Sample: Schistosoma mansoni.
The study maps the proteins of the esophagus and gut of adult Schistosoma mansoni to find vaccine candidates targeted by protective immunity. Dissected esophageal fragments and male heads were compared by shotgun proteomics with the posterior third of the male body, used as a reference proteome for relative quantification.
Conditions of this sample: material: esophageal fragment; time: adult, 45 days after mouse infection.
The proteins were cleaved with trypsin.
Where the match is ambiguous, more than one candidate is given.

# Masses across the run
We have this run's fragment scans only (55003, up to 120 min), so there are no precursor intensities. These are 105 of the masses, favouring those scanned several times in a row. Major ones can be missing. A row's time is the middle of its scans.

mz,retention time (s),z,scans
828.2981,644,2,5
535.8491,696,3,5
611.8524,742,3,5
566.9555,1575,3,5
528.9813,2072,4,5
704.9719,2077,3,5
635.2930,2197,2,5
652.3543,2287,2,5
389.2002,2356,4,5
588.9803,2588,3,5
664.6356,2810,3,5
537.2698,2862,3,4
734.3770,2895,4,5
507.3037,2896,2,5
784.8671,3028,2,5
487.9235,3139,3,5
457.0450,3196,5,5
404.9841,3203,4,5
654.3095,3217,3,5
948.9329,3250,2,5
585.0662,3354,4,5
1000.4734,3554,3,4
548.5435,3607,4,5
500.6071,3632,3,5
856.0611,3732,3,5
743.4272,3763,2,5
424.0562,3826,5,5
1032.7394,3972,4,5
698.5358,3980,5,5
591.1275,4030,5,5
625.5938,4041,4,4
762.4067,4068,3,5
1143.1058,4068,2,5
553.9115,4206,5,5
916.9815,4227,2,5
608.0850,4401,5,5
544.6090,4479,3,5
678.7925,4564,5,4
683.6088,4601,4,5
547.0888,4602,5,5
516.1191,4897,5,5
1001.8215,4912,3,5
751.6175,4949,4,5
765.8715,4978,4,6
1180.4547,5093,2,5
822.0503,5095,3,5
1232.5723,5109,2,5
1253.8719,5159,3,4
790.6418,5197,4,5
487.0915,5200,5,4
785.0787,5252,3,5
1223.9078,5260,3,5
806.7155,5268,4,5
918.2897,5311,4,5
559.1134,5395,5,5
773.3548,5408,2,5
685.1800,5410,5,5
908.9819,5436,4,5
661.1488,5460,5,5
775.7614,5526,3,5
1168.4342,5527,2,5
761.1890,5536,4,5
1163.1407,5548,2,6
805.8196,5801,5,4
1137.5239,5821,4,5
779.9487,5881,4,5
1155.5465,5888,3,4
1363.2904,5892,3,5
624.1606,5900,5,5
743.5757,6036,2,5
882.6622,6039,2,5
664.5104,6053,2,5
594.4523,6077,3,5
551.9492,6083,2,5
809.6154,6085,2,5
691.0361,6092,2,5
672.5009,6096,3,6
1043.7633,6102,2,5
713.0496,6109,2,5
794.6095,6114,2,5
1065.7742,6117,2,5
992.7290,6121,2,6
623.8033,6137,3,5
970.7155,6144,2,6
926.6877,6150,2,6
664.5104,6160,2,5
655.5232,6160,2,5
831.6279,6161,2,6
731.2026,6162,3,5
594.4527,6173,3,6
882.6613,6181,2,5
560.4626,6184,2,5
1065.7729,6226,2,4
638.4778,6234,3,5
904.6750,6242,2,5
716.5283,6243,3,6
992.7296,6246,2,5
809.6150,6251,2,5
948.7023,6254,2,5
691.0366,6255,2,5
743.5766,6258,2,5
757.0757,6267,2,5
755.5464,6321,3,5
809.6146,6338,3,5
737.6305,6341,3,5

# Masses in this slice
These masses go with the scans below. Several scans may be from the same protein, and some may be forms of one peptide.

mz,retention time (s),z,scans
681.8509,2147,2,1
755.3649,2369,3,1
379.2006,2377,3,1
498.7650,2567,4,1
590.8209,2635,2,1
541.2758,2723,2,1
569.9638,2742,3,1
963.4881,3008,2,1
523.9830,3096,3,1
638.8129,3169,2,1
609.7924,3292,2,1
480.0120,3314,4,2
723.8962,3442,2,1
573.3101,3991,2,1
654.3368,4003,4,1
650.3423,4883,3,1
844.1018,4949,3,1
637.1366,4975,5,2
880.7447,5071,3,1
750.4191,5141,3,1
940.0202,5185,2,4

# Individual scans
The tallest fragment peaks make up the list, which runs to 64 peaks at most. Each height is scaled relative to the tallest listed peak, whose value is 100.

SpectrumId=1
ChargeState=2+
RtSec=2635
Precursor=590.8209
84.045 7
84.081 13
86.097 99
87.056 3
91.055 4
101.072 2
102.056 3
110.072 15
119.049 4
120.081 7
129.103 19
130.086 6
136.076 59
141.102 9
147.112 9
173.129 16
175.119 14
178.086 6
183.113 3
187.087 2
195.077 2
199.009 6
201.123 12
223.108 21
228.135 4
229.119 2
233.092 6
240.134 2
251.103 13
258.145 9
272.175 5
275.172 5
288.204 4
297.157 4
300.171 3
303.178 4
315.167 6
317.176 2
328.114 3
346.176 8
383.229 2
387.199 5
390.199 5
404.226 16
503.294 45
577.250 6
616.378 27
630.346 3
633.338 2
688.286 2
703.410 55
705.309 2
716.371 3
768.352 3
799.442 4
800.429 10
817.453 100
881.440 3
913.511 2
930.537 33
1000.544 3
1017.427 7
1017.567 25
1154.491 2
Likeliest peptide: YSINSIVTQR, probability 99%
Protein: TROVE domain-containing protein (A0A5K4ETH8)
Peak assignments:
- 817.453: y7
- 86.097: Imm-L/I
- 136.076: Imm-Y
- 703.410: y6
- 503.294: y4
- 930.537: y8
- 616.378: y5
- 1017.567: y9
- 223.108: a2
- 404.226: y3
- 173.129: internal-SI-CO
- 175.119: y1
- 251.103: b2
- 201.123: internal-SI
- 800.429: y7-NH3
- 346.176: b3-H2O
- 84.045: Imm-Q-NH3
- 233.092: b2-H2O
- 315.167: internal-SIN
- 387.199: y3-NH3
- 799.442: y7-H2O
- 297.157: internal-SIN-H2O
- 228.135: internal-IN
- 303.178: y2
- 1000.544: y9-NH3
- 183.113: internal-SI-H2O
- 87.056: Imm-N
- 101.072: Imm-Q
- 913.511: y8-NH3

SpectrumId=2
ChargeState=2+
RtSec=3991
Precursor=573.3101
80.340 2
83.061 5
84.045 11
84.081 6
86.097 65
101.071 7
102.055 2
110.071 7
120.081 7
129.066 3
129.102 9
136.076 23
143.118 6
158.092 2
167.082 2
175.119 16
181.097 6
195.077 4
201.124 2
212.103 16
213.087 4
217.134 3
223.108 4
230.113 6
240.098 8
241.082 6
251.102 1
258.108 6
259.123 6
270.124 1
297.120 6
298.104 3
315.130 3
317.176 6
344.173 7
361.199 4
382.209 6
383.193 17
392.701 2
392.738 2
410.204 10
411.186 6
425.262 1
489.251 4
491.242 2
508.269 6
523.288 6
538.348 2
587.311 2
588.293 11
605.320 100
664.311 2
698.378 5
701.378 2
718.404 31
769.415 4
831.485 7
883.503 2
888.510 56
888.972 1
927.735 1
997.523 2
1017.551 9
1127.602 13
Likeliest peptide: QEGLLPFWR, probability 50% or QEGILPFWR, probability 50%
Protein: ADP/ATP translocase (A0A3Q0KI71)
Peak assignments under the best match:
- 605.320: y4
- 86.097: Imm-L/I
- 888.510: y7
- 718.404: y5
- 175.119: y1
- 84.045: Imm-E-H2O
- 588.293: y4-NH3
- 410.204: b4-H2O
- 1017.551: y8
- 240.098: b2-H2O
- 831.485: y6
- 101.071: a1
- 120.081: Imm-F
- 344.173: y2-NH3
- 411.186: b4-NH3
- 523.288: b5-H2O
- 508.269: y3
- 241.082: b2-NH3
- 297.120: b3-H2O
- 230.113: a2
- 258.108: b2
- 361.199: y2
- 298.104: b3-NH3
- 315.130: b3
- 102.055: Imm-E
- 587.311: y4-H2O
- 158.092: y1-NH3
- 491.242: y3-NH3
- 701.378: y5-NH3

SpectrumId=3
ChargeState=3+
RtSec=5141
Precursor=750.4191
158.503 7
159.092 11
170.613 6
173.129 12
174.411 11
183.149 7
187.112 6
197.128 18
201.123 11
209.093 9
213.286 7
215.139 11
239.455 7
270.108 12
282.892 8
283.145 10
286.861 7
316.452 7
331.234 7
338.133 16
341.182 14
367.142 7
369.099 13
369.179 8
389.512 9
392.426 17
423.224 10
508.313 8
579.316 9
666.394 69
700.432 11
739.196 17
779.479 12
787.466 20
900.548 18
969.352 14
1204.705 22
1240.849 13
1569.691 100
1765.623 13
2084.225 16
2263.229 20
Likeliest peptide: EIKGLSFAENFLLSGAAAVIAK, probability 60%
Protein: ADP/ATP translocase (A0A3Q0KI71), if the peptide is right
Peak assignments:
- 787.466: y9
- 900.548: y10
- 201.123: y2-NH3
- 215.139: a2
- 700.432: y8
- 331.234: y3

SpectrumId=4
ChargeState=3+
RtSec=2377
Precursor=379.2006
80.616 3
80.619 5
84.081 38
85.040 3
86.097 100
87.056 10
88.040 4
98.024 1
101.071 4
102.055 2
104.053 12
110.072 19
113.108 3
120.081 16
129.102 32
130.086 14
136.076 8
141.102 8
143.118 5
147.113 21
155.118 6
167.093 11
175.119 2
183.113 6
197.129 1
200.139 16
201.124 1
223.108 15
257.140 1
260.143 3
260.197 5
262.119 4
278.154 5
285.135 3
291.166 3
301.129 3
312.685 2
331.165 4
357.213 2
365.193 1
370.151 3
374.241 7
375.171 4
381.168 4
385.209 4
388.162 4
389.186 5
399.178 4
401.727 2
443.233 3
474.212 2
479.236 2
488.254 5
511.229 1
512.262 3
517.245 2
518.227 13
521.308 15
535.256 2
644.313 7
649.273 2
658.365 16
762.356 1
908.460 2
Likeliest peptide: NISYHFNLK, probability 95%
Protein: TROVE domain-containing protein (A0A5K4ETH8)
Peak assignments:
- 86.097: Imm-L/I
- 84.081: Imm-K-NH3
- 129.102: y1-H2O
- 147.113: y1
- 110.072: Imm-H
- 120.081: Imm-F
- 658.365: y5
- 200.139: a2
- 521.308: y4
- 130.086: y1-NH3
- 87.056: a1
- 136.076: Imm-Y
- 374.241: y3
- 183.113: internal-IS-H2O
- 260.197: y2
- 388.162: internal-SYH
- 262.119: internal-FN
- 399.178: internal-HFN
- 301.129: internal-YH
- 512.262: internal-HFNL
- 370.151: internal-SYH-H2O
- 285.135: internal-HF
- 357.213: y3-NH3
- 908.460: y7
- 201.124: internal-IS
- 257.140: internal-HF-CO
- 762.356: b6

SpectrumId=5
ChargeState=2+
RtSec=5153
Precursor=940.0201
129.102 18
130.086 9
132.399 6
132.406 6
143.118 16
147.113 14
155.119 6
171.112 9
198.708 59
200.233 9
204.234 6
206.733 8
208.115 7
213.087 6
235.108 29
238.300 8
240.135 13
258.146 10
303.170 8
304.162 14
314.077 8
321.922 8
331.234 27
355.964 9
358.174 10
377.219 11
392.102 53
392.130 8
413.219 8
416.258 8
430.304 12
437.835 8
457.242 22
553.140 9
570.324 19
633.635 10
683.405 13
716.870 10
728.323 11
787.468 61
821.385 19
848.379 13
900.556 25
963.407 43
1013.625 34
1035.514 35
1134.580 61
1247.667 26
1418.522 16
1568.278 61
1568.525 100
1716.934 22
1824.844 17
Likeliest peptide: GLSFAENFLLSGAAAVIAK, probability 90%
Protein: ADP/ATP translocase (A0A3Q0KI71)
Peak assignments:
- 787.468: y9
- 1013.625: y11
- 331.234: y3
- 900.556: y10
- 129.102: y1-H2O
- 143.118: a2
- 147.113: y1
- 683.405: y8-NH3
- 240.135: b3-H2O
- 430.304: y4
- 258.146: b3
- 171.112: b2
- 130.086: y1-NH3
Probable second peptide in the scan: GESDNMIVTILSAMDER (2+, m/z 940.94): y2 304.162, y7 821.385, y9 1035.514, y10 1134.580, y11 1247.667

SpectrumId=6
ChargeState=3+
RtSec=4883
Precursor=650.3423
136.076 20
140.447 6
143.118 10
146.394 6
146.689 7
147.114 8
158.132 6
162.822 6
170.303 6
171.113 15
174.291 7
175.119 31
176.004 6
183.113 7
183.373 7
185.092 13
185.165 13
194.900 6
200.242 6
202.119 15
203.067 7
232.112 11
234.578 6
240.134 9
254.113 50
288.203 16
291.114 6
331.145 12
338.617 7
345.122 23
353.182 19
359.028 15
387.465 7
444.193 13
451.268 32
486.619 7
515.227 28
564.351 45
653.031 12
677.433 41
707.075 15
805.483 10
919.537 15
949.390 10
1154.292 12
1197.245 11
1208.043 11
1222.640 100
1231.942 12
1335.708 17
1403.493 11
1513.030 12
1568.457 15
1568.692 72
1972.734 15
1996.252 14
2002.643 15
Likeliest peptide: (ac)-AAC(cam)VAVISDTNQLLYLR, probability 99%
Protein: Trafficking protein particle complex subunit 2-like protein (G4VLM6)
Peak assignments:
- 1222.640: y10
- 564.351: y4
- 677.433: y5
- 451.268: y3
- 175.119: y1
- 515.227: b5
- 345.122: b3
- 136.076: Imm-Y
- 1335.708: y11
- 288.203: y2
- 919.537: y7
- 171.113: internal-VA
- 444.193: b4
- 185.092: b2
- 331.145: internal-AC(cam)V
- 143.118: internal-VA-CO
- 805.483: y6
- 203.067: internal-SD

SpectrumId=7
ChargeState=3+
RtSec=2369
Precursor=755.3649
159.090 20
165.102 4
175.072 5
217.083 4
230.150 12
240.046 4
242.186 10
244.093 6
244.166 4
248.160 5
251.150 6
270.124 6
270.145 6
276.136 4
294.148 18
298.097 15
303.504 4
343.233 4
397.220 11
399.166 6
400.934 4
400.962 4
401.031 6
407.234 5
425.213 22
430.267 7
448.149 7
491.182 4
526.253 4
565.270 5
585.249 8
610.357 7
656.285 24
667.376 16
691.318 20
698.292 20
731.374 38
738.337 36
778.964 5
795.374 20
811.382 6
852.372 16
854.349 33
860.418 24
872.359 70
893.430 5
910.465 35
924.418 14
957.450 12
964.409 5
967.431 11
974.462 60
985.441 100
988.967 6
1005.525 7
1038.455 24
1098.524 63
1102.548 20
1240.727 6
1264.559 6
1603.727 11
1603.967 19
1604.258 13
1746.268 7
Likeliest peptide: SSIHC(cam)ASEILKNEGPM(ox)SLM(ox)K, probability 99%
Protein: ADP/ATP translocase (A0A3Q0KI71)
Peak assignments:
- 985.441: b9
- 872.359: b8
- 1098.524: b10
- 974.462: y9-CH4SO
- 731.374: y7-CH4SO
- 854.349: b8-H2O
- 656.285: b6
- 1038.455: y9
- 860.418: y8-CH4SO
- 425.213: b4
- 795.374: y7
- 294.148: y2
- 298.097: internal-HC(cam)
- 924.418: y8
- 957.450: a9
- 230.150: y2-CH4SO
- 397.220: a4
- 967.431: b9-H2O
- 242.186: internal-LK
- 585.249: b5
- 448.149: internal-C(cam)ASE
- 430.267: y4-CH4SO
- 244.093: internal-NE
- 988.967: y17²⁺
- 270.145: b3-H2O
- 251.150: internal-IH
- 175.072: b2
- 407.234: y3
- 343.233: y3-CH4SO
- 276.136: y2-H2O
- 217.083: internal-SE

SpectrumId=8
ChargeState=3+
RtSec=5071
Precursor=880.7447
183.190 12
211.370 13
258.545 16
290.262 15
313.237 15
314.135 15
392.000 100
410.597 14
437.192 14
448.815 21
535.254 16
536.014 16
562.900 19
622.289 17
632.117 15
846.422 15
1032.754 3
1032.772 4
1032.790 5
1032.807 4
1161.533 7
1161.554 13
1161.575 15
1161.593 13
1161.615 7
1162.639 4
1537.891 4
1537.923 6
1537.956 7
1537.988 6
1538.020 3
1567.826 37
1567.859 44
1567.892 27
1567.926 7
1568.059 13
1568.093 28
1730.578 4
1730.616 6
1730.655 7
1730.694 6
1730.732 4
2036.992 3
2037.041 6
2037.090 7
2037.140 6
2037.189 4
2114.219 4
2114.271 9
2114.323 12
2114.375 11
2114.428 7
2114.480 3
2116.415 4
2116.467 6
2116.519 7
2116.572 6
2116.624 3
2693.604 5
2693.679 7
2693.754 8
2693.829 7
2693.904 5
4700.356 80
Likeliest peptide: YGC(cam)IPDETEVMALPESLLSEVC(cam)K, probability 60%
Protein: TROVE domain-containing protein (A0A5K4ETH8), if the peptide is right
Peak assignments:
- 622.289: y5
- 535.254: y4
- 1161.575: y10

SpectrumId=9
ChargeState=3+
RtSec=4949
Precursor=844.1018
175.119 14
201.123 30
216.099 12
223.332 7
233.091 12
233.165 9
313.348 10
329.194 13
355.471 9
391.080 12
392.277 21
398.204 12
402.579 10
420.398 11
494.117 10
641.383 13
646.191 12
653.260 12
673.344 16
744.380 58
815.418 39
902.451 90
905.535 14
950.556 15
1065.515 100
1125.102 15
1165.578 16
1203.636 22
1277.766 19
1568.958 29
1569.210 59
Likeliest peptide: SLNTIEFLREYVYSAAC(cam)AIGPR, probability 90%
Protein: TROVE domain-containing protein (A0A5K4ETH8)
Peak assignments:
- 1065.515: y10
- 902.451: y9
- 744.380: y7
- 815.418: y8
- 201.123: b2
- 1203.636: b10
- 673.344: y6
- 1165.578: y20²⁺
- 175.119: y1
- 329.194: y3
- 398.204: b4-H2O
- 216.099: internal-NT

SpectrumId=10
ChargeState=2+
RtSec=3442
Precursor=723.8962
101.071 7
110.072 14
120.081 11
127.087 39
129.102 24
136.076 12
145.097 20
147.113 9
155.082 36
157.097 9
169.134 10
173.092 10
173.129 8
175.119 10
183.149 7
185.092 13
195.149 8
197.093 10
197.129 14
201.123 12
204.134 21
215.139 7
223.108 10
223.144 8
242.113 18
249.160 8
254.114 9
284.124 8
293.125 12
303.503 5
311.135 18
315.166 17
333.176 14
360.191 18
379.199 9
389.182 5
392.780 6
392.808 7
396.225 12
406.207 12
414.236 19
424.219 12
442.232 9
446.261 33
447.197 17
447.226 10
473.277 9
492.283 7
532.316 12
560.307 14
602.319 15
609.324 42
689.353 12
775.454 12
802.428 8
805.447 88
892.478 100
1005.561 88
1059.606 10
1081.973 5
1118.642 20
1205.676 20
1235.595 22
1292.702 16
Likeliest peptide: GPSSLLSPVYLEGK, probability 99%
Protein: TROVE domain-containing protein (A0A5K4ETH8)
Peak assignments:
- 892.478: y8
- 805.447: y7
- 1005.561: y9
- 609.324: y5
- 127.087: a2
- 155.082: b2
- 446.261: y4
- 129.102: y1-H2O
- 204.134: y2
- 1118.642: y10
- 1205.676: y11
- 414.236: a5
- 311.135: b4-H2O
- 242.113: b3
- 360.191: internal-PVY
- 315.166: y3-H2O
- 1292.702: y12
- 602.319: internal-PVYLE
- 197.129: internal-PV
- 333.176: y3
- 185.092: internal-PS
- 201.123: internal-SL
- 424.219: b5-H2O
- 136.076: Imm-Y
- 447.226: internal-SPVY
- 169.134: internal-PV-CO
- 473.277: internal-PVYL
- 442.232: b5
- 147.113: y1
- 157.097: internal-PS-CO
- 173.129: internal-SL-CO

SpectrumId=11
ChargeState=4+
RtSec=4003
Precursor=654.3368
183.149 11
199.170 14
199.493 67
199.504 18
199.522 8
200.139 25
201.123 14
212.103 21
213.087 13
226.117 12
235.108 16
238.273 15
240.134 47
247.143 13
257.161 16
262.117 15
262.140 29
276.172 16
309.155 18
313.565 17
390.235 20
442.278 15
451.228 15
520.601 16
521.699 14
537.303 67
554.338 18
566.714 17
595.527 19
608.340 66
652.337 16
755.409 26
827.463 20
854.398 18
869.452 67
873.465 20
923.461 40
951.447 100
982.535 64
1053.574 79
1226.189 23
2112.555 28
Likeliest peptide: GNLPNC(cam)LRYFPTQALNFAFKDK, probability 90%
Protein: ADP/ATP translocase (A0A3Q0KI71)
Peak assignments:
- 1053.574: y9
- 869.452: y7
- 537.303: y4
- 608.340: y5
- 982.535: y8
- 262.140: y2
- 755.409: y6
- 390.235: y3
- 257.161: a3

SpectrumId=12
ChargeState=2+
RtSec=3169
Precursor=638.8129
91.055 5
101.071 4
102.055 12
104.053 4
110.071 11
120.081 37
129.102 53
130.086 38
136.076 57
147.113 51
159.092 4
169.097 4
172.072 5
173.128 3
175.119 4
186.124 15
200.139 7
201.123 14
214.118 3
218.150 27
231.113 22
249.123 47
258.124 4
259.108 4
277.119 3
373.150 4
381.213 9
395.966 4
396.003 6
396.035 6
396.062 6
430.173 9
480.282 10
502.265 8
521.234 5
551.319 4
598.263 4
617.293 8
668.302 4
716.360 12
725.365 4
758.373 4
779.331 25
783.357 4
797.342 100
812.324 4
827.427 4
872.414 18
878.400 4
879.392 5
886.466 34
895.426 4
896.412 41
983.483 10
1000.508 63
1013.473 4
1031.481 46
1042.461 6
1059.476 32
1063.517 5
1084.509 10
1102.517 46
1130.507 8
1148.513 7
Likeliest peptide: EFNGLVDVYAK with a sodium ion in place of a proton (+21.982 Da) (unlocalised), probability 90%
Protein: ADP/ATP translocase (A0A3Q0KI71)
Peak assignments:
- 797.342: b7
- 1000.508: y9
- 136.076: Imm-Y
- 129.102: y1-H2O
- 147.113: y1
- 249.123: a2
- 1031.481: a9
- 1102.517: a10
- 896.412: b8
- 130.086: y1-NH3
- 120.081: Imm-F
- 886.466: y8
- 1059.476: b9
- 218.150: y2
- 779.331: b7-H2O
- 201.123: y2-NH3
- 716.360: y6
- 102.055: a1
- 480.282: y4
- 983.483: y9-NH3
- 381.213: y3
- 430.173: b4-H2O
- 617.293: y5
- 1130.507: b10
- 200.139: y2-H2O
- 172.072: internal-NG
- 879.392: b8-NH3
- 259.108: b2-H2O
- 878.400: b8-H2O
- 373.150: b3-H2O
- 277.119: b2

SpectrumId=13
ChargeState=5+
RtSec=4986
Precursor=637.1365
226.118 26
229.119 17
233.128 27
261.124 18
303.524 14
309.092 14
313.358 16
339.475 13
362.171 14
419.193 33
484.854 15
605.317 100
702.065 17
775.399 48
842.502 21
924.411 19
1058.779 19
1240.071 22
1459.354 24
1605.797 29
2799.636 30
Likeliest peptide: LDKPYTGVIDC(cam)TLRTFRQEGLLPFWR, probability 60%
Protein: ADP/ATP translocase (A0A3Q0KI71), if the peptide is right
Peak assignments:
- 605.317: y4
- 775.399: b7
- 419.193: internal-PYTG
- 229.119: b2
- 362.171: internal-PYT

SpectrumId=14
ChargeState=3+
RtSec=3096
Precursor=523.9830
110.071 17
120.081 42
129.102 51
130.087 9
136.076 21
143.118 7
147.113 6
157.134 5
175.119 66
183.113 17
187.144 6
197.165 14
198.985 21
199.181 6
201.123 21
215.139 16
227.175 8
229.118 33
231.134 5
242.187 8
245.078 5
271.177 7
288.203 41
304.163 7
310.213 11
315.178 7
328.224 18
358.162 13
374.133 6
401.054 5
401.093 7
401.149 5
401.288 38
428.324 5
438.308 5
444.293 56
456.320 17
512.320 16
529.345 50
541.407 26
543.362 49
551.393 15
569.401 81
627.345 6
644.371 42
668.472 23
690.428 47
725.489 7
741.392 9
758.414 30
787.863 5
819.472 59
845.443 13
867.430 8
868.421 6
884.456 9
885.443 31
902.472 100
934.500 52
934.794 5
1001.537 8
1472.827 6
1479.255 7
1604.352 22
Likeliest peptide: KLTLLVGSNDQLIR, probability 99%
Protein: TROVE domain-containing protein (A0A5K4ETH8)
Peak assignments:
- 902.472: y8
- 569.401: b5
- 175.119: y1
- 529.345: y4
- 644.371: y5
- 288.203: y2
- 401.288: y3
- 885.443: y8-NH3
- 758.414: y6
- 541.407: a5
- 668.472: b6
- 328.224: internal-LTL
- 456.320: b4
- 215.139: internal-LT
- 512.320: y4-NH3
- 551.393: b5-H2O
- 845.443: y7
- 310.213: internal-LTL-H2O
- 884.456: y8-H2O
- 741.392: y6-NH3
- 1001.537: y9
- 227.175: internal-LL
- 242.187: b2
- 725.489: b7
- 271.177: y2-NH3
- 187.144: internal-LT-CO
- 627.345: y5-NH3
- 374.133: internal-GSND
- 199.181: internal-LL-CO
- 438.308: b4-H2O
- 428.324: a4

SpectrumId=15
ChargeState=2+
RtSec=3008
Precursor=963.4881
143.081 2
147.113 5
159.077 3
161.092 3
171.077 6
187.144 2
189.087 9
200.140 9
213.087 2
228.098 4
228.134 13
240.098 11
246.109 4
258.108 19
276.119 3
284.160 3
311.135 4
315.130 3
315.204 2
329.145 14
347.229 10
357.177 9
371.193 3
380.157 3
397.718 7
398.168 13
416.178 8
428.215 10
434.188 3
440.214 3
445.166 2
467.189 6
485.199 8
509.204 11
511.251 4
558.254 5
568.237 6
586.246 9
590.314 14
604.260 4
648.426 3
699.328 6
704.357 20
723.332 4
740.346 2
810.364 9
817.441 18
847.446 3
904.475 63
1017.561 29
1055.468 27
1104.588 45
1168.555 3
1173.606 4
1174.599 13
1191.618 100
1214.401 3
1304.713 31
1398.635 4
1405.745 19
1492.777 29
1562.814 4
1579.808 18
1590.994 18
Likeliest peptide: TSSASSTLSSLSLNNESLK, probability 99%
Protein: TROVE domain-containing protein (A0A5K4ETH8)
Peak assignments:
- 1191.618: y11
- 904.475: y8
- 1104.588: y10
- 1304.713: y12
- 1492.777: y14
- 1017.561: y9
- 704.357: y6
- 1405.745: y13
- 258.108: b3-H2O
- 1579.808: y15
- 817.441: y7
- 329.145: b4-H2O
- 590.314: y5
- 1174.599: y11-NH3
- 347.229: y3
- 189.087: b2
- 416.178: b5-H2O
- 171.077: b2-H2O
- 147.113: y1
- 228.098: internal-SSA-H2O
- 1173.606: y11-H2O
- 246.109: internal-SSA
- 604.260: b7-H2O
- 276.119: b3
- 159.077: internal-SA
- 434.188: b5
- 161.092: a2
- 445.166: internal-NNES
Probable second peptide in the scan: NLEAVETLGSTSTIC(cam)SDK (2+, m/z 962.97): b2 228.134, b3 357.177, b4 428.215, y4 509.204, y6 723.332, y7 810.364, y10 1055.468, y11 1168.555, y13 1398.635

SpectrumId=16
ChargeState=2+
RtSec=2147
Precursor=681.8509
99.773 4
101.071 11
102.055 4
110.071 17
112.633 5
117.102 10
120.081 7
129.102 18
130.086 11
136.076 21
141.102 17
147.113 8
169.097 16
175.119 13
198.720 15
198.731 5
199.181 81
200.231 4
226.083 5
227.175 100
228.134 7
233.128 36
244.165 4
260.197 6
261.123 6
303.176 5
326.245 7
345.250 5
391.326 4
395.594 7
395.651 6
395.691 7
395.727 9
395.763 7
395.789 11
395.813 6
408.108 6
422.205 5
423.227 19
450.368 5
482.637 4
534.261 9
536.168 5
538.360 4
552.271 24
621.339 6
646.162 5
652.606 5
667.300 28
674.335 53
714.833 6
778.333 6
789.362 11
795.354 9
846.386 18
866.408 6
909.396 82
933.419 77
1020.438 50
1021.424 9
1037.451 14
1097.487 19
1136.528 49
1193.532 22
Likeliest peptide: LLVQNQDEM(diox)IK, probability 90%
Protein: ADP/ATP translocase (A0A3Q0KI71)
Peak assignments:
- 227.175: b2
- 909.396: y7
- 199.181: a2
- 1020.438: y8-NH3
- 1136.528: y9
- 667.300: y5
- 552.271: y4
- 423.227: y3
- 129.102: y1-H2O
- 1037.451: y8
- 130.086: y1-NH3
- 101.071: Imm-Q
- 795.354: y6
- 534.261: y4-H2O
- 147.113: y1
- 228.134: internal-VQ
- 326.245: b3
- 778.333: y6-NH3
- 408.108: internal-DEM(diox)
- 260.197: y2
- 536.168: internal-QDEM(diox)
- 102.055: Imm-E

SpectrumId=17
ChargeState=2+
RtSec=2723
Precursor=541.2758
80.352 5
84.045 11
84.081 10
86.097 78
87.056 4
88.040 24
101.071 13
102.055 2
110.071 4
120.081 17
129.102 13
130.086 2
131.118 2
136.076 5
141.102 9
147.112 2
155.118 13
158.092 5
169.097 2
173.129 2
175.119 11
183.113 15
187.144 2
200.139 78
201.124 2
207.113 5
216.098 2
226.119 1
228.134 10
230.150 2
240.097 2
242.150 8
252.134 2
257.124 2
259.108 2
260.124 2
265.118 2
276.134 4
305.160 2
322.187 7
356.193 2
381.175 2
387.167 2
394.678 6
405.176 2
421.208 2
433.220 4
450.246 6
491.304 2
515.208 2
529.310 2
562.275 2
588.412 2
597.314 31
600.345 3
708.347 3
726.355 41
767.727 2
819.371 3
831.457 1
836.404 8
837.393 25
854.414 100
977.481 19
Likeliest peptide: NIQEFQFR, probability 99%
Protein: TROVE domain-containing protein (A0A5K4ETH8)
Peak assignments:
- 854.414: y6
- 86.097: Imm-L/I
- 200.139: a2
- 726.355: y5
- 597.314: y4
- 837.393: y6-NH3
- 120.081: Imm-F
- 101.071: Imm-Q
- 175.119: y1
- 84.045: Imm-E-H2O
- 228.134: b2
- 836.404: y6-H2O
- 242.150: internal-IQ
- 322.187: y2
- 450.246: y3
- 158.092: y1-NH3
- 276.134: internal-FQ
- 433.220: y3-NH3
- 87.056: a1
- 708.347: y5-H2O
- 305.160: y2-NH3
- 102.055: Imm-E
- 356.193: b3
- 405.176: internal-QEF
- 387.167: internal-QEF-H2O

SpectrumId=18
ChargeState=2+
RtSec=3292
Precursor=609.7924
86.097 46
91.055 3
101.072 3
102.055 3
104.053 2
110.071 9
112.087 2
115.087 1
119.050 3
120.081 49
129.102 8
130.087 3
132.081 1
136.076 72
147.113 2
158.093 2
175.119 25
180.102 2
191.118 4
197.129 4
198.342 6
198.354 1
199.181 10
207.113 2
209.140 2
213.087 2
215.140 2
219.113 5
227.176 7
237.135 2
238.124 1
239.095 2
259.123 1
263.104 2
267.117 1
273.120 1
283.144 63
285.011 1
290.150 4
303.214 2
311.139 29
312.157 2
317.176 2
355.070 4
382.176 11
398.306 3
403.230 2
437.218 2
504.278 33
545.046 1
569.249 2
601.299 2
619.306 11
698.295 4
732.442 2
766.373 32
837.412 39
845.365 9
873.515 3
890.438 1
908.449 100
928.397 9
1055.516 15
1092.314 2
Likeliest peptide: YFAAFDTIDR, probability 99%
Protein: TROVE domain-containing protein (A0A5K4ETH8)
Peak assignments:
- 908.449: y8
- 136.076: Imm-Y
- 283.144: a2
- 120.081: Imm-F
- 86.097: Imm-L/I
- 837.412: y7
- 504.278: y4
- 766.373: y6
- 311.139: b2
- 175.119: y1
- 1055.516: y9
- 619.306: y5
- 382.176: b3
- 219.113: internal-FA
- 290.150: internal-FAA
- 197.129: internal-TI-H2O
- 191.118: internal-FA-CO
- 601.299: y5-H2O
- 403.230: y3
- 215.140: internal-TI
- 437.218: internal-FAAF
- 263.104: internal-FD
- 158.093: y1-NH3
- 112.087: Imm-R-NH3
- 890.438: y8-H2O
- 273.120: y2-NH3

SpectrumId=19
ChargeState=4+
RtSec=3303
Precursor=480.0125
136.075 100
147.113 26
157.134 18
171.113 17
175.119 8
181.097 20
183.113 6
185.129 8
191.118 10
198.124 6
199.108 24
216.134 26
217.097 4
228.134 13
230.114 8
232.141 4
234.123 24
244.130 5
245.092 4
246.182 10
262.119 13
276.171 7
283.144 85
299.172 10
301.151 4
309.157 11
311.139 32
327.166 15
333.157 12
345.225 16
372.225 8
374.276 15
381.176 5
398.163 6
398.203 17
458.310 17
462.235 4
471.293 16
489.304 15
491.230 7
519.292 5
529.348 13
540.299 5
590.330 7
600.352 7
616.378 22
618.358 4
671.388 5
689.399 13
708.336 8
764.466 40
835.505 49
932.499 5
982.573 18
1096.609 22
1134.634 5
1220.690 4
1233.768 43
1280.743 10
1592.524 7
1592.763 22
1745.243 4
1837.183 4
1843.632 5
Likeliest peptide: YFPTQALNFAFKDKVK, probability 99%
Protein: ADP/ATP translocase (A0A3Q0KI71)
Peak assignments:
- 136.075: Imm-Y
- 283.144: a2
- 835.505: y7
- 764.466: y6
- 311.139: b2
- 147.113: y1
- 216.134: internal-KD-CO
- 234.123: internal-NF-CO
- 199.108: internal-PT
- 1096.609: y9
- 181.097: internal-PT-H2O
- 982.573: y8
- 157.134: internal-AL-CO
- 398.203: internal-PTQA
- 171.113: internal-PT-CO
- 471.293: y4-H2O
- 489.304: y4
- 374.276: y3
- 327.166: internal-PTQ
- 228.134: internal-LN
- 262.119: internal-NF
- 333.157: internal-NFA
- 309.157: internal-PTQ-H2O
- 299.172: internal-ALN
- 246.182: y2
- 1280.743: y11
- 708.336: b6
- 372.225: internal-KDK
- 185.129: internal-AL
- 230.114: internal-TQ
- 276.171: internal-FK
- 491.230: b4-H2O
- 540.299: y9-NH3²⁺
- 519.292: internal-FKDK
- 244.130: internal-KD
- 462.235: internal-AFKD
- 301.151: internal-TQA

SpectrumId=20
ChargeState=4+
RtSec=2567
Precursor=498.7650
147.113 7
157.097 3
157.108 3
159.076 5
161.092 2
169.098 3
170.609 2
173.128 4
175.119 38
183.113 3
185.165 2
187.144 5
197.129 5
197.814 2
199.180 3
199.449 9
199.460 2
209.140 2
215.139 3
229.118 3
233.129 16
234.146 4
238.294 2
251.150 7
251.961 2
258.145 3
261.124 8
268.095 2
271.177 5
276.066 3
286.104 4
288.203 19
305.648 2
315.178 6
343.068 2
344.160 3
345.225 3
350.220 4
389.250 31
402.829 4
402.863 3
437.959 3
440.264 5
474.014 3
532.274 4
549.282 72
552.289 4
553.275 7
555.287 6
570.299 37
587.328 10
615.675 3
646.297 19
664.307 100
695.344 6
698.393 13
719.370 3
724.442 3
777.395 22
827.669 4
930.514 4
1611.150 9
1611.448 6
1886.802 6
Likeliest peptide: QGRLDKPYTGVIDC(cam)TLR, probability 99%
Protein: ADP/ATP translocase (A0A3Q0KI71)
Peak assignments:
- 664.307: y5
- 549.282: y4
- 175.119: y1
- 570.299: b5
- 389.250: y3
- 777.395: y6
- 646.297: y5-H2O
- 288.203: y2
- 233.129: internal-PY-CO
- 698.393: b6
- 261.124: internal-PY
- 553.275: b5-NH3
- 187.144: internal-TL-CO
- 159.076: internal-TG
- 197.129: internal-TL-H2O
- 271.177: y2-NH3
- 552.289: b5-H2O
- 229.118: internal-LD
- 157.097: internal-GV
- 258.145: internal-TGV
- 276.066: internal-DC(cam)
- 157.108: y1-H2O
- 215.139: internal-TL

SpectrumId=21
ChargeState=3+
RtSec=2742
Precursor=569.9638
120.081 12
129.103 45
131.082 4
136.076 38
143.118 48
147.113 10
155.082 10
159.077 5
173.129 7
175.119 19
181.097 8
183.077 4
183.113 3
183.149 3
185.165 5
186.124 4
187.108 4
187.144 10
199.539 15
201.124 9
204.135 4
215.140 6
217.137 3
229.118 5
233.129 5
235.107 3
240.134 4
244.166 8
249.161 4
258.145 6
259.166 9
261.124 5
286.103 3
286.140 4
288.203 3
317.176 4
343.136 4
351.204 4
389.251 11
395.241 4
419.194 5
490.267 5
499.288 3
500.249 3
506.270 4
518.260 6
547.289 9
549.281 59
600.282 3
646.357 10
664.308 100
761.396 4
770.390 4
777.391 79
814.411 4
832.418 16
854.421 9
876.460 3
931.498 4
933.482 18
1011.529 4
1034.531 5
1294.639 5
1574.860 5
Compared with scan 20, this peptide measures about 284.16 Da lighter. Recurring here: scan 20's y1, y2, y3, y4, y5 and y6. Moved by the same mass: that scan's b5 to 286.140 (b2 here).
Likeliest peptide: (cam)-LDKPYTGVIDC(cam)TLR, probability 70%
Protein: ADP/ATP translocase (A0A3Q0KI71), if the peptide is right
Peak assignments:
- 664.308: y5
- 777.391: y6
- 549.281: y4
- 143.118: a1
- 136.076: Imm-Y
- 175.119: y1
- 933.482: y8
- 832.418: b7
- 389.251: y3
- 187.144: internal-TL-CO
- 201.124: internal-ID-CO
- 258.145: a2
- 518.260: internal-PYTGV
- 215.140: internal-TL
- 419.194: internal-PYTG
- 261.124: internal-PY
- 229.118: internal-ID
- 490.267: internal-KPYT
- 1294.639: y11
- 159.077: internal-TG
- 233.129: internal-PY-CO
- 1034.531: y9
- 186.124: y3-H2O²⁺
- 131.082: internal-TG-CO
- 814.411: b7-H2O
- 286.140: b2
- 876.460: y7
- 288.203: y2

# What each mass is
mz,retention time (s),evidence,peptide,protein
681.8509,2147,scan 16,LLVQNQDEM(diox)IK,ADP/ATP translocase (A0A3Q0KI71)
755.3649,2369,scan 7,SSIHC(cam)ASEILKNEGPM(ox)SLM(ox)K,ADP/ATP translocase (A0A3Q0KI71)
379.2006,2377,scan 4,NISYHFNLK,TROVE domain-containing protein (A0A5K4ETH8)
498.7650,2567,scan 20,QGRLDKPYTGVIDC(cam)TLR,ADP/ATP translocase (A0A3Q0KI71)
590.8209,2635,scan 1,YSINSIVTQR,TROVE domain-containing protein (A0A5K4ETH8)
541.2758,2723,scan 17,NIQEFQFR,TROVE domain-containing protein (A0A5K4ETH8)
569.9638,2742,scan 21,(cam)-LDKPYTGVIDC(cam)TLR (uncertain),"ADP/ATP translocase (A0A3Q0KI71), if the peptide is right"
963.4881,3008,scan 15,TSSASSTLSSLSLNNESLK,TROVE domain-containing protein (A0A5K4ETH8)
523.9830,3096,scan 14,KLTLLVGSNDQLIR,TROVE domain-containing protein (A0A5K4ETH8)
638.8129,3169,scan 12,EFNGLVDVYAK with a sodium ion in place of a proton (+21.982 Da) (unlocalised),ADP/ATP translocase (A0A3Q0KI71)
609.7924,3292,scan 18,YFAAFDTIDR,TROVE domain-containing protein (A0A5K4ETH8)
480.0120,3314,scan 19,YFPTQALNFAFKDKVK,ADP/ATP translocase (A0A3Q0KI71)
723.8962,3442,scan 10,GPSSLLSPVYLEGK,TROVE domain-containing protein (A0A5K4ETH8)
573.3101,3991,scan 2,QEGLLPFWR (I or L uncertain),ADP/ATP translocase (A0A3Q0KI71)
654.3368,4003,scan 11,GNLPNC(cam)LRYFPTQALNFAFKDK,ADP/ATP translocase (A0A3Q0KI71)
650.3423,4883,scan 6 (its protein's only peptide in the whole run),(ac)-AAC(cam)VAVISDTNQLLYLR,Trafficking protein particle complex subunit 2-like protein (G4VLM6) (rests on one peptide)
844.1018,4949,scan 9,SLNTIEFLREYVYSAAC(cam)AIGPR,TROVE domain-containing protein (A0A5K4ETH8)
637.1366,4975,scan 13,LDKPYTGVIDC(cam)TLRTFRQEGLLPFWR (uncertain),"ADP/ATP translocase (A0A3Q0KI71), if the peptide is right"
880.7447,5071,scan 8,YGC(cam)IPDETEVMALPESLLSEVC(cam)K (uncertain),"TROVE domain-containing protein (A0A5K4ETH8), if the peptide is right"
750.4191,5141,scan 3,EIKGLSFAENFLLSGAAAVIAK (uncertain),"ADP/ATP translocase (A0A3Q0KI71), if the peptide is right"
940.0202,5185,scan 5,GLSFAENFLLSGAAAVIAK,ADP/ATP translocase (A0A3Q0KI71)

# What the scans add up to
- Scans 1, 4, 9, 10, 14, 15, 17 and 18: 8 peptides of TROVE domain-containing protein (A0A5K4ETH8). These scans cover residues 12-25, 40-58, 453-462, 754-762, 1042-1063, 2490-2503, 2736-2743 and 2901-2910 of its 3234 residues. Scan 8 may belong here too.
- Scans 2, 5, 7, 11, 12, 16, 19 and 20: 8 peptides of ADP/ATP translocase (A0A3Q0KI71). These scans cover residues 10-28, 39-66, 70-102, 159-169 and 255-274 of its 311 residues. Scans 3, 13 and 21 may belong here too.